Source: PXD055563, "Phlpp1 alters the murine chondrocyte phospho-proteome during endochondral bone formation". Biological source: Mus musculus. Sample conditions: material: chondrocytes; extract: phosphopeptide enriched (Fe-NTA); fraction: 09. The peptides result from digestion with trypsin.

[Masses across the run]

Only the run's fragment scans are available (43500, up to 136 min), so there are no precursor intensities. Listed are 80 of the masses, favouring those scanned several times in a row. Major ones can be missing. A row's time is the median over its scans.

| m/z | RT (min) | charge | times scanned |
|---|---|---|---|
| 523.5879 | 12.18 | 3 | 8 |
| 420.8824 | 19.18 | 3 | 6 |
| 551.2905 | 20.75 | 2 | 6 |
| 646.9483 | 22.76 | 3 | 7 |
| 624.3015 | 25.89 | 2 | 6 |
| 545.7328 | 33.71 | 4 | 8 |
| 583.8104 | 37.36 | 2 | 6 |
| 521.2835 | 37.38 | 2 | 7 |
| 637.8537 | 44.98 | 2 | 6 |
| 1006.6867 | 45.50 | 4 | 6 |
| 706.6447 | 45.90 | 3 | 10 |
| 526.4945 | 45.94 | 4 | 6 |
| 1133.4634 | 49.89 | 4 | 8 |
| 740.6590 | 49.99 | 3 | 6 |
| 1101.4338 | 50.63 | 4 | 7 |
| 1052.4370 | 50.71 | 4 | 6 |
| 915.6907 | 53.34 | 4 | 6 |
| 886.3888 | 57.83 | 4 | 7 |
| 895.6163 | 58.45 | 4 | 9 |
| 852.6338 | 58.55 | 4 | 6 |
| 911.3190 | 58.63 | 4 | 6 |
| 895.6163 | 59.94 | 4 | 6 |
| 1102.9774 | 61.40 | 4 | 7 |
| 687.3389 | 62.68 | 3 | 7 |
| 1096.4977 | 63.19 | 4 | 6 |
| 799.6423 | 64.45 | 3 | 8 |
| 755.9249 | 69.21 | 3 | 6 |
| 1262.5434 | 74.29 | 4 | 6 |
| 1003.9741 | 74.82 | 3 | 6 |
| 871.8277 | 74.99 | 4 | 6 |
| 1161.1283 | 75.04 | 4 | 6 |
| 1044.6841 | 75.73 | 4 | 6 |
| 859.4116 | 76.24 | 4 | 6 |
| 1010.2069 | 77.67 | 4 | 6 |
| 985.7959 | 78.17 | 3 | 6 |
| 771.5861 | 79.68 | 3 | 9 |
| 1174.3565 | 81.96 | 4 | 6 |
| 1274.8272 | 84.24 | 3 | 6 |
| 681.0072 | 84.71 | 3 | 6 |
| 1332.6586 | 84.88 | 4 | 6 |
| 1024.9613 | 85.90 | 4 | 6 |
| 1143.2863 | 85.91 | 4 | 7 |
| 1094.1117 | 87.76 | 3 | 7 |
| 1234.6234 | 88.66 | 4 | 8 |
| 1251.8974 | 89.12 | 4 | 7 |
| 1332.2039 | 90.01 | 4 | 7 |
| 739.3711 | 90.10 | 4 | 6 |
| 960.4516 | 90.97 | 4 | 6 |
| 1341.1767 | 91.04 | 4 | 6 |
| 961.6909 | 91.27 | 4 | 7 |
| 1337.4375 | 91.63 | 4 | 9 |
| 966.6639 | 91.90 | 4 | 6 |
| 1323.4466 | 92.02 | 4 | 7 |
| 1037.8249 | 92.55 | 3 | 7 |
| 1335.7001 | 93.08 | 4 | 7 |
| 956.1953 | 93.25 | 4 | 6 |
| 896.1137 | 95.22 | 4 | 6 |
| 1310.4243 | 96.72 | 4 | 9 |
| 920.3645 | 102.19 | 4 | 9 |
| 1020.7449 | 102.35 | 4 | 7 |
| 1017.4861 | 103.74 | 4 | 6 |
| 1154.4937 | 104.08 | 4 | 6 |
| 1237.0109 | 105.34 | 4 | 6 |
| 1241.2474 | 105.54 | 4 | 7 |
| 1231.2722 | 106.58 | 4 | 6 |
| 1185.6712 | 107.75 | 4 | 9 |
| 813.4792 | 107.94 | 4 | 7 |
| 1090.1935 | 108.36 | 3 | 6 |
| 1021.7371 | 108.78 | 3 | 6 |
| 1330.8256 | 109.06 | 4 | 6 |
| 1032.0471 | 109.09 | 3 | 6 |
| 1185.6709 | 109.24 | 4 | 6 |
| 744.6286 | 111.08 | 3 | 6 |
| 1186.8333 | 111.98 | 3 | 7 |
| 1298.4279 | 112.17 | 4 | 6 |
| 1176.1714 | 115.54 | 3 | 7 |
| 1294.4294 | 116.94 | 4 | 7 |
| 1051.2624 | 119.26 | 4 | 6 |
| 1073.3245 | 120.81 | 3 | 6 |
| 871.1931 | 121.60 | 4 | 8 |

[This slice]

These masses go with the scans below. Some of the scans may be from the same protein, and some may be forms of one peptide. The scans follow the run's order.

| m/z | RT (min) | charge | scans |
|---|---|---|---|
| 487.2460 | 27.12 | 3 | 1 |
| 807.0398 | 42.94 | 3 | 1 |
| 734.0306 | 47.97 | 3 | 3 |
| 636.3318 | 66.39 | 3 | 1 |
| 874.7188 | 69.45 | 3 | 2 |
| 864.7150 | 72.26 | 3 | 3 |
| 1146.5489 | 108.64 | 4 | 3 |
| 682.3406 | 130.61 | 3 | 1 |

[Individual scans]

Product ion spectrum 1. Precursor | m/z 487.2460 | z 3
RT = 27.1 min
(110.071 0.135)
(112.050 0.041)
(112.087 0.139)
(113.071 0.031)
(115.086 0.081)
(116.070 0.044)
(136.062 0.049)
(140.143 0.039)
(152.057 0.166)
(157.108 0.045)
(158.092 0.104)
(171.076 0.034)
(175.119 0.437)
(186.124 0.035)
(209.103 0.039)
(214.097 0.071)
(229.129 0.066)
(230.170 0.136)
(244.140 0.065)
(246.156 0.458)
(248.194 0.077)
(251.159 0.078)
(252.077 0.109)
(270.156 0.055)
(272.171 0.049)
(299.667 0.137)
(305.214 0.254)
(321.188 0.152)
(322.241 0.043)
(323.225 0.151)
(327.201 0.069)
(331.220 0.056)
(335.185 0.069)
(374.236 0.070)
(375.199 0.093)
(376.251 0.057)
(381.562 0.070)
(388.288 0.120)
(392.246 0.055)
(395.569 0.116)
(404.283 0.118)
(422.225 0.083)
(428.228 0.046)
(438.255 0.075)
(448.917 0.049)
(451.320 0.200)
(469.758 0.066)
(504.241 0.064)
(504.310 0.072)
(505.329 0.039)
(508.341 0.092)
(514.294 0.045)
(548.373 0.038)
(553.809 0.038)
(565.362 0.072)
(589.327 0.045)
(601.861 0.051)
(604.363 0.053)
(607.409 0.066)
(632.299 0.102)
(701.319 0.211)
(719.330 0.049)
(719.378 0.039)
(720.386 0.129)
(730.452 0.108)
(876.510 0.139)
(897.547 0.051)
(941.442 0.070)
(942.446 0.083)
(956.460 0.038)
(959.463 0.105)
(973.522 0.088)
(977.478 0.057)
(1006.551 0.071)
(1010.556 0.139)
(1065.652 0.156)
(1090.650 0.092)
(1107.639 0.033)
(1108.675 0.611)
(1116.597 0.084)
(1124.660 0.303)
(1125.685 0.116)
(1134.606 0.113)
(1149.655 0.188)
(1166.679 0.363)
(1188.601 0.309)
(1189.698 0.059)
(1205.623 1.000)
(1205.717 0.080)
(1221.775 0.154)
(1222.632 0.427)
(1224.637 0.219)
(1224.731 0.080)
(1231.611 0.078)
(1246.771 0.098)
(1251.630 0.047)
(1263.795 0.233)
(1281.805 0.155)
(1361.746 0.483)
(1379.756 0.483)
Proposed peptide: [TMTpro]-VTRS[Phospho]QEEAR
Est. probability: 98%
Source protein: Apoptotic chromatin condensation inducer in the nucleus (Acin1, Q9JIX8)
Peak assignments:
y2	246.16
y1	175.12
cleaved tag	305.21
y6-H3PO4	701.32
immonium R-NH3	112.09
b1	404.28
b4-H3PO4	730.45
y1-NH3	158.09
y5	632.30
y3	375.20
b7-H3PO4	1116.60
y2-NH3	229.13
y4	504.24
b3^2+	331.22
y1-H2O	157.11
b2	505.33

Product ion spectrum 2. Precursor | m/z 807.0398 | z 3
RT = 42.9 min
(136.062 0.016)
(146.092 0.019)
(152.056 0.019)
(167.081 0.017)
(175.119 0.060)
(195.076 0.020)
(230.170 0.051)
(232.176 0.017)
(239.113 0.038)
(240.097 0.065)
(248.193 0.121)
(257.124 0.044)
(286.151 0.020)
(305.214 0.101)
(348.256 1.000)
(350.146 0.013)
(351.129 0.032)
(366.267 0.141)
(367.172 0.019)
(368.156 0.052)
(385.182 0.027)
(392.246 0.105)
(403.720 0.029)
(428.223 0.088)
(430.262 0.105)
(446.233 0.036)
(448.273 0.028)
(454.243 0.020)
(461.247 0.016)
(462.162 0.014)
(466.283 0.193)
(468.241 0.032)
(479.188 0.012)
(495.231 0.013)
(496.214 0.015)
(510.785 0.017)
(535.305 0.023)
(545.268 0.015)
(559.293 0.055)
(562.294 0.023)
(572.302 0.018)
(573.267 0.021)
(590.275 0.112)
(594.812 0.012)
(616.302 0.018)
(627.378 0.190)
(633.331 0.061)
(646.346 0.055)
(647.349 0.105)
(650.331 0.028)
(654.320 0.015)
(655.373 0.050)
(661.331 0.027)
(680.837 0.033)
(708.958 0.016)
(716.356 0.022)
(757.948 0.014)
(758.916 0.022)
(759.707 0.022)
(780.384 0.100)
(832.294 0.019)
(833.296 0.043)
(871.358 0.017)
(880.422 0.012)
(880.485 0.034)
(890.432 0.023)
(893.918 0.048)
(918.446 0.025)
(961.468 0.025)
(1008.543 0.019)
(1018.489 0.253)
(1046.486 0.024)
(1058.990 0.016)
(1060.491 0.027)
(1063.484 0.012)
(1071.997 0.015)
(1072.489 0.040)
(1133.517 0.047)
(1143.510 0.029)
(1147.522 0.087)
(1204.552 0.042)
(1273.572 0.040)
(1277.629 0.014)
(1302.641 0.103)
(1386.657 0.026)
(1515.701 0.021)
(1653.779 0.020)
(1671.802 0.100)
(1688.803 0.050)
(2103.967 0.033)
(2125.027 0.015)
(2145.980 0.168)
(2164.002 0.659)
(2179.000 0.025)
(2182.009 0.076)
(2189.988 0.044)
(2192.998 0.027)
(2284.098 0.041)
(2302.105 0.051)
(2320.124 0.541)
Proposed peptide: [TMTpro]-TEDRELS[Phospho]ADGAQEATGTQR
Est. probability: 99%
Source protein: Ubiquitin carboxyl-terminal hydrolase 8 (Usp8, Q80U87)
Peak assignments:
y10	1018.49
cleaved tag	305.21
y16-H3PO4	1671.80
b12-H3PO4^2+	780.38
y6	633.33
y1	175.12
b7-H3PO4^2+	559.29
b13-H3PO4	1688.80
y17-H3PO4^2+	893.92
y11	1133.52
y12	1204.55
y13-H3PO4	1273.57
b10-H3PO4^2+	680.84
b5^2+	468.24
b4^2+	403.72
b3	650.33
y14-H3PO4	1386.66
y9	961.47
b5-NH3	918.45
y5	562.29
y8	890.43
b2	535.31
b11-H3PO4^2+	716.36
y15-H3PO4	1515.70
y2-NH3	286.15
y6-NH3	616.30
y4	461.25
y5-NH3	545.27
b14-H3PO4^2+	880.42
b8-H3PO4^2+	594.81

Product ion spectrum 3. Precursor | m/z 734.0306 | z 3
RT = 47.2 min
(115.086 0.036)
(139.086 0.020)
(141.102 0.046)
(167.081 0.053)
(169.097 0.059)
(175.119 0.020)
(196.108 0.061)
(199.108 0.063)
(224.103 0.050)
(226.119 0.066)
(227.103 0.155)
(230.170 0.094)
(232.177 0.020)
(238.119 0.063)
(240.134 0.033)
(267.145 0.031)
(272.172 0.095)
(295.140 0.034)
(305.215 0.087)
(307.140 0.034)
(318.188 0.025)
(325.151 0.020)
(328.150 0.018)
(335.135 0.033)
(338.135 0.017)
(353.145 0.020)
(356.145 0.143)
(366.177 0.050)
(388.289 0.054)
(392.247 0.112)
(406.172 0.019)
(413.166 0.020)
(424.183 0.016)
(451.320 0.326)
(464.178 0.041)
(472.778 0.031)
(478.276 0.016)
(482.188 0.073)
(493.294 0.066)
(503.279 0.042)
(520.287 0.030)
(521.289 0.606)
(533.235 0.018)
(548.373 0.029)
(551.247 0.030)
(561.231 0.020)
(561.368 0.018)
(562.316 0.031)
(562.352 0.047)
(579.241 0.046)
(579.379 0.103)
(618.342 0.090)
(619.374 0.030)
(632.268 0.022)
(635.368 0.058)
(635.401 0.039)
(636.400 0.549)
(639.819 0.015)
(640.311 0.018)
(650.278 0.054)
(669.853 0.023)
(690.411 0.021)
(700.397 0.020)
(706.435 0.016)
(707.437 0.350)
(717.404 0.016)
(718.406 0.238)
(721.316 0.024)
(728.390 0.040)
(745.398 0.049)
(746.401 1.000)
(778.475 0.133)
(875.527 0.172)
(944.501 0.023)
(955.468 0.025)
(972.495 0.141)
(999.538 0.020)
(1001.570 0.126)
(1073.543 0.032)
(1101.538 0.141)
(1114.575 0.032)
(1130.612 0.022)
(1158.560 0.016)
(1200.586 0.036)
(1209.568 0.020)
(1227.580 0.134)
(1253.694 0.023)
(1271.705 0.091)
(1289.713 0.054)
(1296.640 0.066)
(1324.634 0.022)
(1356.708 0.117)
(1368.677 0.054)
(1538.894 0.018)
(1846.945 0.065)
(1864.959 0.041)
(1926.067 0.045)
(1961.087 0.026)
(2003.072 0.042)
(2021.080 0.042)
Proposed peptide: [TMTpro]-SEPQPEEGS[Phospho]PAAGQK[TMTpro]
Est. probability: 99%
Source protein: DNA (cytosine-5)-methyltransferase 3A (Dnmt3a, O88508)
Peak assignments:
b4	746.40
b2	521.29
y3	636.40
y4	707.44
y1	451.32
a4	718.41
y6	875.53
internal EP	227.10
internal PEE	356.15
b7	1101.54
b6	972.50
b9-H3PO4	1227.58
y5	778.48
y8-H3PO4	1001.57
y11-H3PO4	1356.71
b1	392.25
y2	579.38
b3	618.34
cleaved tag	305.22
internal PQ	226.12
a2	493.29
internal EP-CO	199.11
internal PA	169.10
y2-NH3	562.35
internal PA-CO	141.10
b2-H2O	503.28
b4-H2O	728.39
internal PAA	240.13
a7	1073.54
y7-H3PO4^2+	472.78
y3-NH3	619.37
b6-NH3	955.47
a6	944.50
b10-H3PO4	1324.63
y9-H3PO4	1130.61
y4-NH3	690.41
internal PEEG	413.17
y2-H2O	561.37
internal PEE-H2O	338.14
b8	1158.56

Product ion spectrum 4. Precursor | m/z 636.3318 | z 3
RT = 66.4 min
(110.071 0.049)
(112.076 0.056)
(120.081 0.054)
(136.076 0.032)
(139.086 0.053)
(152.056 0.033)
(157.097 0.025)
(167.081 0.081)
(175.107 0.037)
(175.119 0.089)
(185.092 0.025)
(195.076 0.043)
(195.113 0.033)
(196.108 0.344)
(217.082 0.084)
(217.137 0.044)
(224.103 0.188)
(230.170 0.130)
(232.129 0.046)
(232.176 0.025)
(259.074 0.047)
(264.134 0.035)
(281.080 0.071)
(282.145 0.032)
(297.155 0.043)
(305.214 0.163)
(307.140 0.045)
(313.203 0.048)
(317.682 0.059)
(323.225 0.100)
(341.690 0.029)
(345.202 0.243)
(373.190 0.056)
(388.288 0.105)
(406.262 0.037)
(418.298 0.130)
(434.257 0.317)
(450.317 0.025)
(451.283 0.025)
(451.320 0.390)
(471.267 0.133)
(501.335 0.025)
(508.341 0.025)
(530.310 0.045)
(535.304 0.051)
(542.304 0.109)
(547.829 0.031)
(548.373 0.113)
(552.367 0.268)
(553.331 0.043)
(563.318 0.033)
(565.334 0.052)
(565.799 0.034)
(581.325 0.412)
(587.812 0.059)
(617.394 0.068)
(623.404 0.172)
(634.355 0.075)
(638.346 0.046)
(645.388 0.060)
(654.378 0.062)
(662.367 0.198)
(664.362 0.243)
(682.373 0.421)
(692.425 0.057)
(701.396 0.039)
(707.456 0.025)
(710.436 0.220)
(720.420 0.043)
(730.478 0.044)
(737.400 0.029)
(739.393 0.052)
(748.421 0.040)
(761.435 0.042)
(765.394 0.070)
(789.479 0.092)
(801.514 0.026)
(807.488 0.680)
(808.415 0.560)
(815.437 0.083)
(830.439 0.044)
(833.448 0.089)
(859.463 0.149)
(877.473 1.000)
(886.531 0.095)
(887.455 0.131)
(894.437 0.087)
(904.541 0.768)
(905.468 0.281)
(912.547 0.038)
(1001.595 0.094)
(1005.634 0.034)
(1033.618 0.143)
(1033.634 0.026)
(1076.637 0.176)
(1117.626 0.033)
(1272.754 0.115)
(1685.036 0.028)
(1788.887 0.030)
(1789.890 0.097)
Proposed peptide: [TMTpro]-EFTGS[Phospho]PPPSATK[TMTpro]
Est. probability: 99%
Source protein: TBC1 domain family member 5 (Tbc1d5, Q80XQ2)
Peak assignments:
y6	904.54
y5	807.49
b5-H3PO4	808.42
b3	682.37
b2	581.33
y1	451.32
b1	434.26
b6-H3PO4	905.47
y2	552.37
b3-H2O	664.36
y4	710.44
y3	623.40
cleaved tag	305.21
y6-H2O	886.53
y7	1001.60
y5-H2O	789.48
internal PS-H2O	167.08
a3	654.38
y4-H2O	692.43
immonium F	120.08
b4	739.39
a2	553.33
a1	406.26
internal PPS-H2O	264.13
b2-H2O	563.32
internal PP	195.11
internal PPS	282.15
internal PS-CO	157.10
internal PS	185.09

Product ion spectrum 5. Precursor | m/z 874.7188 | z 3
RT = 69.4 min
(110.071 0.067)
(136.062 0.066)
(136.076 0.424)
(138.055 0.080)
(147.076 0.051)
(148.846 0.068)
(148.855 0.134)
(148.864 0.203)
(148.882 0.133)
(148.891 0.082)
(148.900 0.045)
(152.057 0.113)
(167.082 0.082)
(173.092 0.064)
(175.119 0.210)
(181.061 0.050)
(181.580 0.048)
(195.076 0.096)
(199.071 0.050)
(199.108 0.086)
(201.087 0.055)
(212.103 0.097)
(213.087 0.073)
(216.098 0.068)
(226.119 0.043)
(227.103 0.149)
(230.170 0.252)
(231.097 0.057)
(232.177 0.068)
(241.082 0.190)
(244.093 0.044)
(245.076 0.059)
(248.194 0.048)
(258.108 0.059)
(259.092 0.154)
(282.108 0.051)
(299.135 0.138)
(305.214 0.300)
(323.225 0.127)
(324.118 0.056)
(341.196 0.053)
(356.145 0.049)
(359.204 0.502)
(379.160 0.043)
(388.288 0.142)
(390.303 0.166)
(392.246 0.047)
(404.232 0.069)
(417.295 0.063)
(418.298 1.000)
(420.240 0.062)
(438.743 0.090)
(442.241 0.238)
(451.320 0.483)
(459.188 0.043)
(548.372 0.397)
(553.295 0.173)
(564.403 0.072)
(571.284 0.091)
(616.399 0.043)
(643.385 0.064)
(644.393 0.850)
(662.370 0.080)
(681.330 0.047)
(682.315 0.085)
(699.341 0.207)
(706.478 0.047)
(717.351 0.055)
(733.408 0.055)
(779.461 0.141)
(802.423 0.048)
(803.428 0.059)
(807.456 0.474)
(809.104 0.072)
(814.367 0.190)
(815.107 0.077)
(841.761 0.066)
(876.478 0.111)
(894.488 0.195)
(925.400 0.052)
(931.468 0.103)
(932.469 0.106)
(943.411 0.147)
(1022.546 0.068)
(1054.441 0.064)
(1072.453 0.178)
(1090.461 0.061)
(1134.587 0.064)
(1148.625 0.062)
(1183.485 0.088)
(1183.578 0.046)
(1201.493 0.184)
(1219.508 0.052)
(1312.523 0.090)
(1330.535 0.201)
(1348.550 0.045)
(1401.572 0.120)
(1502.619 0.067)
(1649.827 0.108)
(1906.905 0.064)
Proposed peptide: [TMTpro]-LPEYSQTAEEEEDQET[Phospho]PSR
Est. probability: 95%
Source protein: Apoptotic chromatin condensation inducer in the nucleus (Acin1, Q9JIX8)
Peak assignments:
b1	418.30
b3	644.39
y3	359.20
b4	807.46
immonium Y	136.08
cleaved tag	305.21
y4-H3PO4	442.24
y1	175.12
y6-H3PO4	699.34
y11-H3PO4	1330.54
b5	894.49
internal EE-H2O	241.08
y7-H3PO4	814.37
y10-H3PO4	1201.49
y9-H3PO4	1072.45
a1	390.30
internal EE	259.09
internal PE	227.10
y8-H3PO4	943.41
a4	779.46
y12-H3PO4	1401.57
b5-H2O	876.48
y5-H3PO4	571.28
internal PE-CO	199.11
internal SQ	216.10
b6	1022.55
y13-H3PO4	1502.62
internal TA	173.09
internal ED	245.08
internal QE	258.11
internal EE-CO	231.10
internal AE	201.09
y3-H2O	341.20
internal DQ	244.09
internal YSQ	379.16
a3	616.40

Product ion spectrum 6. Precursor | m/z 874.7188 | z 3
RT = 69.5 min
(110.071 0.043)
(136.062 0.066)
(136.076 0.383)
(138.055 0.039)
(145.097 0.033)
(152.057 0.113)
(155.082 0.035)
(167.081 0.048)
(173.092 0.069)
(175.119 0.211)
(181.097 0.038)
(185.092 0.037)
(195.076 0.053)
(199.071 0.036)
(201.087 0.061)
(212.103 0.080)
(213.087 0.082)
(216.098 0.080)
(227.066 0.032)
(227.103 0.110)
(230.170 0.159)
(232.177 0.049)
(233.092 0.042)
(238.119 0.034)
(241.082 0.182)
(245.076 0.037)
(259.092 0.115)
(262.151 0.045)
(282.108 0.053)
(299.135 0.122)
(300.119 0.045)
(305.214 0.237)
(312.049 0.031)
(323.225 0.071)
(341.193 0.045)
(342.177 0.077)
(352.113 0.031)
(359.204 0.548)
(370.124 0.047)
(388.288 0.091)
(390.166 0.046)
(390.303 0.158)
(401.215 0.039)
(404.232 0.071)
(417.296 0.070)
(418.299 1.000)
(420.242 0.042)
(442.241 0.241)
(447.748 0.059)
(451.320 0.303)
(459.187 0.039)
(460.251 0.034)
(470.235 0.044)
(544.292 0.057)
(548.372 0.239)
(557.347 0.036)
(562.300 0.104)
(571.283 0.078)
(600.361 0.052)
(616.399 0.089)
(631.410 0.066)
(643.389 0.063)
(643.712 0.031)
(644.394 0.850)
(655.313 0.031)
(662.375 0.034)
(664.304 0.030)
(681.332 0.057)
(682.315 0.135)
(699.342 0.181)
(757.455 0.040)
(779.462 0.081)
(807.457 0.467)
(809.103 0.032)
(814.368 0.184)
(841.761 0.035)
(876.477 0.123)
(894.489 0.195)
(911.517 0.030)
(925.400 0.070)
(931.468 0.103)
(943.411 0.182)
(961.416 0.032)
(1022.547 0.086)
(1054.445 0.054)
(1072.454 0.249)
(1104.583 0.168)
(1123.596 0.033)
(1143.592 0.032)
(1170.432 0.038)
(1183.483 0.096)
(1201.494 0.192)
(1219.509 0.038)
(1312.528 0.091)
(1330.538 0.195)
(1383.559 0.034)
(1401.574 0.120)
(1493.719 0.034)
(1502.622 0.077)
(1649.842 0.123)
Same precursor as scan 5 and at about the same time. Recurring here: that scan's b1, b3, b4, b5, b6, y1 and y3.
Proposed peptide: [TMTpro]-LPEYSQTAEEEEDQET[Phospho]PSR
Est. probability: 99%
Source protein: Apoptotic chromatin condensation inducer in the nucleus (Acin1, Q9JIX8)
Peak assignments:
b1	418.30
b3	644.39
y3	359.20
b4	807.46
immonium Y	136.08
y9-H3PO4	1072.45
y4-H3PO4	442.24
cleaved tag	305.21
y1	175.12
y11-H3PO4	1330.54
b5	894.49
y10-H3PO4	1201.49
y7-H3PO4	814.37
y8-H3PO4	943.41
internal EE-H2O	241.08
y6-H3PO4	699.34
a1	390.30
b5-H2O	876.48
y12-H3PO4	1401.57
internal EE	259.09
internal PE	227.10
a3	616.40
b6	1022.55
a4	779.46
internal SQ	216.10
y5-H3PO4	571.28
y13-H3PO4	1502.62
y3-NH3	342.18
internal TA	173.09
internal AE	201.09
internal PS-H2O	167.08
internal PEY	390.17
y3-H2O	341.19
y2	262.15
y9	1170.43
internal ED	245.08
internal PS	185.09
internal TA-H2O	155.08
b7	1123.60
internal TA-CO	145.10
internal ED-H2O	227.07

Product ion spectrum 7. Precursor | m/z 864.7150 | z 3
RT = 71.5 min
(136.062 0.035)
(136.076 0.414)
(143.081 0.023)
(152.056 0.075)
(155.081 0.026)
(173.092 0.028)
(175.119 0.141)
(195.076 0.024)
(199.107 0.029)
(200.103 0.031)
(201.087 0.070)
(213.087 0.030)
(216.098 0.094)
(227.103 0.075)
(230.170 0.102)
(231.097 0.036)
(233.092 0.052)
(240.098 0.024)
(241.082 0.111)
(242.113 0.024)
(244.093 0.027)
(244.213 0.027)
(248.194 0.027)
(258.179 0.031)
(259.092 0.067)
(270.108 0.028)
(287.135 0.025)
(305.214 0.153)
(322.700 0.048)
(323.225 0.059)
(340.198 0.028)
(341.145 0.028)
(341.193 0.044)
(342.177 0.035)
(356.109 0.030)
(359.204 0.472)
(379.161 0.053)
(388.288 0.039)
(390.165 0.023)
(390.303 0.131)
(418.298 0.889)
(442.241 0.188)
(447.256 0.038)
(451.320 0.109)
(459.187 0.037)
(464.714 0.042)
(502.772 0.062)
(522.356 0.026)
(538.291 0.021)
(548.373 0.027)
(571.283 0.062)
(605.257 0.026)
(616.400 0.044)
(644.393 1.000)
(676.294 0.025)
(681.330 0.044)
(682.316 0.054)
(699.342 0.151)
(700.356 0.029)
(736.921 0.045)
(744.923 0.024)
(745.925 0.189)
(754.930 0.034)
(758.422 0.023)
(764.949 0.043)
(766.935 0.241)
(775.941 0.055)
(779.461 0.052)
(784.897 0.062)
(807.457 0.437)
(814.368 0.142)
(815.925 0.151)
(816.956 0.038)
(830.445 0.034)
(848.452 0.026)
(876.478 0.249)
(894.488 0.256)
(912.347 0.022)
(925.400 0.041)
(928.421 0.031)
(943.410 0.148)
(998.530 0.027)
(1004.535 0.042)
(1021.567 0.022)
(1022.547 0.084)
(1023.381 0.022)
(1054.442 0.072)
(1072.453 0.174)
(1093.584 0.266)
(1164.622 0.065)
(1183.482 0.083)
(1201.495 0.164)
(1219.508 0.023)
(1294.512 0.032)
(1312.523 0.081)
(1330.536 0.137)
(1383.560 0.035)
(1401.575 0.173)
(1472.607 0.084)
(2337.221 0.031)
Proposed peptide: [TMTpro]-LPEYSQAAEEEEDQET[Phospho]PSR
Est. probability: 99%
Source protein: a variant or close relative of Apoptotic chromatin condensation inducer in the nucleus (Acin1, Q9JIX8)
Peak assignments:
b3	644.39
b1	418.30
y3	359.20
b4	807.46
immonium Y	136.08
b7	1093.58
b5	894.49
b5-H2O	876.48
y4-H3PO4	442.24
y9-H3PO4	1072.45
y12-H3PO4	1401.58
y10-H3PO4	1201.50
cleaved tag	305.21
y6-H3PO4	699.34
y8-H3PO4	943.41
y7-H3PO4	814.37
y1	175.12
y11-H3PO4	1330.54
a1	390.30
internal EE-H2O	241.08
internal SQ	216.10
b6	1022.55
y13-H3PO4	1472.61
internal PE	227.10
internal AE	201.09
internal EE	259.09
b8	1164.62
y5-H3PO4	571.28
internal YSQ	379.16
a4	779.46
y3-H2O	341.19
a3	616.40
b6-H2O	1004.54
internal EE-CO	231.10
y3-NH3	342.18
internal QA	200.10
internal PE-CO	199.11
internal AE-CO	173.09
internal DQ	244.09
internal PEYSQ	605.26
internal PEYSQA	676.29
internal SQA	287.14
internal AA	143.08
internal PEY	390.17
y8-H2O	1023.38
y7	912.35

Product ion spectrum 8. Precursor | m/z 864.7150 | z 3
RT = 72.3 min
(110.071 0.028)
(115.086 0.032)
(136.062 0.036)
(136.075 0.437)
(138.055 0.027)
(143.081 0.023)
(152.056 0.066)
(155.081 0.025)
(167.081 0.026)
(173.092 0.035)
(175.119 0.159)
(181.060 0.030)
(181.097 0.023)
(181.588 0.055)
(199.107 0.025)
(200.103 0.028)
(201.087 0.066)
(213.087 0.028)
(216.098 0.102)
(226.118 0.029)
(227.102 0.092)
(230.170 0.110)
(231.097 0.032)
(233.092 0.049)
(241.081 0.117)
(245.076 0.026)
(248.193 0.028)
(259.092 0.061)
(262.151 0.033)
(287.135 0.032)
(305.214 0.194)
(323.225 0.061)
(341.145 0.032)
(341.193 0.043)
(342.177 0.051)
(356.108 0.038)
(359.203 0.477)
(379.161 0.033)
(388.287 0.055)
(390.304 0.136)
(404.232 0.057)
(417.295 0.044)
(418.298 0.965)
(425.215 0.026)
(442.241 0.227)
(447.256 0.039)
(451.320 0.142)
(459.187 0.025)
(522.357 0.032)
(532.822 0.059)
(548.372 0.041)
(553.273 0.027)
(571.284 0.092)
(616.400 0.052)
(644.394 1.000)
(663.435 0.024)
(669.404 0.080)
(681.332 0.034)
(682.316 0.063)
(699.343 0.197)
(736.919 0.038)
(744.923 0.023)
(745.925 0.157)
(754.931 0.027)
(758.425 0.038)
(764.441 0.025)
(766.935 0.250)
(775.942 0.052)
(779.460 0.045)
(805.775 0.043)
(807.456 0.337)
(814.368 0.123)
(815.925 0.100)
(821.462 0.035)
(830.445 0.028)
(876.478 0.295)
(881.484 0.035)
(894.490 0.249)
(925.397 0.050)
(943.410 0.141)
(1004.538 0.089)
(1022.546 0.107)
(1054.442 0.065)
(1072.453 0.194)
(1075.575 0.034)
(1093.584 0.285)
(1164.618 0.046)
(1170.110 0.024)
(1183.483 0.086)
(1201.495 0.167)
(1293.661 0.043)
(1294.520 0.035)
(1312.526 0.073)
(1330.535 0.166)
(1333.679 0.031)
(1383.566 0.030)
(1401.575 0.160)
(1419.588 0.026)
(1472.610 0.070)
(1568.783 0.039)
Same precursor as scan 7. The peaks in common include that scan's b3, b4, b5, b6, b7, b8, y1 and y3.
Proposed peptide: [TMTpro]-LPEYSQAAEEEEDQET[Phospho]PSR
Est. probability: 99%
Source protein: a variant or close relative of Apoptotic chromatin condensation inducer in the nucleus (Acin1, Q9JIX8)
Peak assignments:
b3	644.39
b1	418.30
y3	359.20
immonium Y	136.08
b4	807.46
b5-H2O	876.48
b7	1093.58
b5	894.49
y4-H3PO4	442.24
y6-H3PO4	699.34
cleaved tag	305.21
y9-H3PO4	1072.45
y10-H3PO4	1201.50
y11-H3PO4	1330.54
y12-H3PO4	1401.58
y1	175.12
y8-H3PO4	943.41
a1	390.30
y7-H3PO4	814.37
internal EE-H2O	241.08
b6	1022.55
internal SQ	216.10
y5-H3PO4	571.28
internal PE	227.10
b6-H2O	1004.54
y13-H3PO4	1472.61
internal AE	201.09
internal EE	259.09
a3	616.40
y3-NH3	342.18
b8	1164.62
a4	779.46
b9	1293.66
y3-H2O	341.19
internal AE-CO	173.09
b7-H2O	1075.58
internal YSQ	379.16
y2	262.15
internal SQA	287.14
internal AA-CO	115.09
internal EE-CO	231.10
internal QA	200.10
internal ED	245.08
internal PE-CO	199.11
internal AA	143.08

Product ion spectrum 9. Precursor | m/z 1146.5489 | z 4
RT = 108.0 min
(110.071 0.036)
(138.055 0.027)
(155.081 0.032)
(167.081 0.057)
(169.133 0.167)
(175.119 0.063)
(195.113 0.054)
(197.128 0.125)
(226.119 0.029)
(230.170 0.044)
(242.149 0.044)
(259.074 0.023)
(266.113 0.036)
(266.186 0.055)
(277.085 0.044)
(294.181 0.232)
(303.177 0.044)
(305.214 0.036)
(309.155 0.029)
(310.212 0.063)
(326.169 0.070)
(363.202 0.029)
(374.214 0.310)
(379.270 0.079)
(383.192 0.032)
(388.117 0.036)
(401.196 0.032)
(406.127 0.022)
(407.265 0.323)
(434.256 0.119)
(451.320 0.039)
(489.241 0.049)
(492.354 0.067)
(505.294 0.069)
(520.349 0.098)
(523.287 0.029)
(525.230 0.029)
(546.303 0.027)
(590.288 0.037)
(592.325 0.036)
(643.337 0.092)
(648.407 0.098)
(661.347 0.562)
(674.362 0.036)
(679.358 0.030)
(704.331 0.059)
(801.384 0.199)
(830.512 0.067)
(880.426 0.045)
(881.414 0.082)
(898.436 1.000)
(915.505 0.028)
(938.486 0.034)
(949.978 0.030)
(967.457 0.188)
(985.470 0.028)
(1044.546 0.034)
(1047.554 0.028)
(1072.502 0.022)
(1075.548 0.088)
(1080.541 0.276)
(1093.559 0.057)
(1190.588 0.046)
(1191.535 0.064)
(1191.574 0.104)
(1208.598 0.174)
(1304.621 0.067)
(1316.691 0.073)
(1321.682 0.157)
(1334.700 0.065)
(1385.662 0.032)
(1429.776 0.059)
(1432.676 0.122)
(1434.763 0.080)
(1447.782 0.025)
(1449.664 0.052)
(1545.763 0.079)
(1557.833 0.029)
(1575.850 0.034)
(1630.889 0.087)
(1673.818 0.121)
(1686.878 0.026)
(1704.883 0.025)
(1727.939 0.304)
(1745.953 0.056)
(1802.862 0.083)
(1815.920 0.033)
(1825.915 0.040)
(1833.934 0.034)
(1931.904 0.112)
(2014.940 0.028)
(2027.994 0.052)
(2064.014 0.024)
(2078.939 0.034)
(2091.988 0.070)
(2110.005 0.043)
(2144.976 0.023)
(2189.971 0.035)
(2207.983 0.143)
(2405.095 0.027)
Proposed peptide: [TMTpro]-EASS[Phospho]PPTHIQLQEEM[Oxidation]EPVEGPAPPVLIQLS[Phospho]PPNTDAGAR
Est. probability: 98%
Source protein: Apoptotic chromatin condensation inducer in the nucleus (Acin1, Q9JIX8)
Peak assignments:
y9	898.44
b4-H3PO4	661.35
internal PPVL	407.27
y4	374.21
y17-H3PO4	1727.94
y11-H3PO4	1080.54
internal PPV	294.18
y8	801.38
y10-H3PO4	967.46
y12-H3PO4	1208.60
internal PV-CO	169.13
y13-H3PO4	1321.68
b16	2207.98
internal PV	197.13
b10	1432.68
b12	1673.82
b1	434.26
b14	1931.90
internal PPVLI	520.35
internal PPVLIQ	648.41
y16-H3PO4	1630.89
b13	1802.86
y9-NH3	881.41
y14-H3PO4	1434.76
b11	1545.76
internal EPV	326.17
b2	505.29
b9	1304.62
b10-H3PO4	1334.70
b8	1191.54
internal PVL	310.21
y1	175.12
y7	704.33
b8-H3PO4	1093.56
internal PP	195.11
y5	489.24
y9-H2O	880.43
internal EM[Oxidation]	277.09
internal IQ	242.15
y3	303.18
b16-H3PO4	2110.01
y17	1825.92
y6	590.29
b3	592.33
internal EEM[Oxidation]-H2O	388.12
immonium H	110.07
internal PPTHIQ	674.36
cleaved tag	305.21
b16-H2O	2189.97
b15	2078.94
b12-H3PO4	1575.85
b14-H3PO4	1833.93
internal GP	155.08
y8^2+	401.20
internal PVEG	383.19
internal PAPP	363.20
internal GPA	226.12
internal PPN	309.16
internal PPNTD	525.23
b15-CH4SO	2014.94
internal PPTHI	546.30
b11-H3PO4	1447.78
b13-H3PO4	1704.88
internal EM[Oxidation]-H2O	259.07
internal EEM[Oxidation]	406.13

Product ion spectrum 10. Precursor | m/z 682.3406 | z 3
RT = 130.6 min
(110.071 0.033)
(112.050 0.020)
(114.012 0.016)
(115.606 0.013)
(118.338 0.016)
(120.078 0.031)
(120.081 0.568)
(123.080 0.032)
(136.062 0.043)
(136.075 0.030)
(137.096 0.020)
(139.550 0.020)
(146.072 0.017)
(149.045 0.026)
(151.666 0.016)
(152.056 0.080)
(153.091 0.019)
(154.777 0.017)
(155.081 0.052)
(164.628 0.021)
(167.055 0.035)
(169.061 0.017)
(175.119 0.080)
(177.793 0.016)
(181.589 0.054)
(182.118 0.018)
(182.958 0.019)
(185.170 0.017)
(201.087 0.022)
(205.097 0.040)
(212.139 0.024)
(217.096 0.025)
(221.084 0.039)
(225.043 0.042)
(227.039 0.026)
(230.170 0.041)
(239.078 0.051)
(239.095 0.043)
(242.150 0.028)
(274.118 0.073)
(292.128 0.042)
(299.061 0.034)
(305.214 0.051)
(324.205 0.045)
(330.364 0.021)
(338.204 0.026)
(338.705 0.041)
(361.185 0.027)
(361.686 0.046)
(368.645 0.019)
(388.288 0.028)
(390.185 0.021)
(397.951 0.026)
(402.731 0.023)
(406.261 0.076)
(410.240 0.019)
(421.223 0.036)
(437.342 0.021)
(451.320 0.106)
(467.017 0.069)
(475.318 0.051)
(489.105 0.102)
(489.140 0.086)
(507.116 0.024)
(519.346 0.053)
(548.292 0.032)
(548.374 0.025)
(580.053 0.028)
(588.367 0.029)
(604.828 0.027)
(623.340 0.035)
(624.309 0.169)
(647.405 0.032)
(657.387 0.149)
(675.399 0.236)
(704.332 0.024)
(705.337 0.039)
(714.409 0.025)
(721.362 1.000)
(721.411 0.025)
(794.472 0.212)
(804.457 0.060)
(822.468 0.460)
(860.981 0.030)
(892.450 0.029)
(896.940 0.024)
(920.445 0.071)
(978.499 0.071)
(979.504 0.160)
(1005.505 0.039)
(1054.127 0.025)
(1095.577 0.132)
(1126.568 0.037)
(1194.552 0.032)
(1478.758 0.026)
Proposed peptide: [TMTpro]-TLS[Phospho]SFFGSLPGFSSAR
Est. probability: 55%
Competing matches: [TMTpro]-TLSS[Phospho]FFGSLPGFSSAR, probability 40%
Positional isomers that this scan does not fully resolve.
Source protein: Perilipin-4 (Plin4, O88492)
Peak assignments, taking the likeliest candidate:
y7	721.36
immonium F	120.08
b5-H3PO4	822.47
b4-H3PO4	675.40
y6	624.31
y1	175.12
b1	406.26
internal FGS-H2O	274.12
y10	978.50
b5	920.45
b2	519.35
internal PG	155.08
cleaved tag	305.21
internal FGS	292.13
internal FG	205.10
b3-H3PO4	588.37
a5	892.45
y7^2+	361.19
y7-NH3	704.33

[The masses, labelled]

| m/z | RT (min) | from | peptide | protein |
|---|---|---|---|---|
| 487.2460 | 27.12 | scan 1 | [TMTpro]-VTRS[Phospho]QEEAR | Acin1 |
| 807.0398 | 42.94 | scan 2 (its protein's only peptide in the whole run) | [TMTpro]-TEDRELS[Phospho]ADGAQEATGTQR | Usp8 (rests on one peptide) |
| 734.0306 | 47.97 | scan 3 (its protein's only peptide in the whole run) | [TMTpro]-SEPQPEEGS[Phospho]PAAGQK[TMTpro] | Dnmt3a (rests on one peptide) |
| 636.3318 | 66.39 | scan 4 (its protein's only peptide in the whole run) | [TMTpro]-EFTGS[Phospho]PPPSATK[TMTpro] | Tbc1d5 (rests on one peptide) |
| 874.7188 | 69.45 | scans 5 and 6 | [TMTpro]-LPEYSQTAEEEEDQET[Phospho]PSR | Acin1 |
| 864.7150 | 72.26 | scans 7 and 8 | [TMTpro]-LPEYSQAAEEEEDQET[Phospho]PSR | a variant or close relative of Acin1 |
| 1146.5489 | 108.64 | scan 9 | [TMTpro]-EASS[Phospho]PPTHIQLQEEM[Oxidation]EPVEGPAPPVLIQLS[Phospho]PPNTDAGAR | Acin1 |
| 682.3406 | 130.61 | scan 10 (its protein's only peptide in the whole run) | [TMTpro]-TLS[Phospho]SFFGSLPGFSSAR (site uncertain) | Plin4 (rests on one peptide) |

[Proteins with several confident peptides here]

- Scans 1, 5, 6, 7, 8 and 9: 4 peptides of Apoptotic chromatin condensation inducer in the nucleus (Acin1, Q9JIX8) or of its close relatives.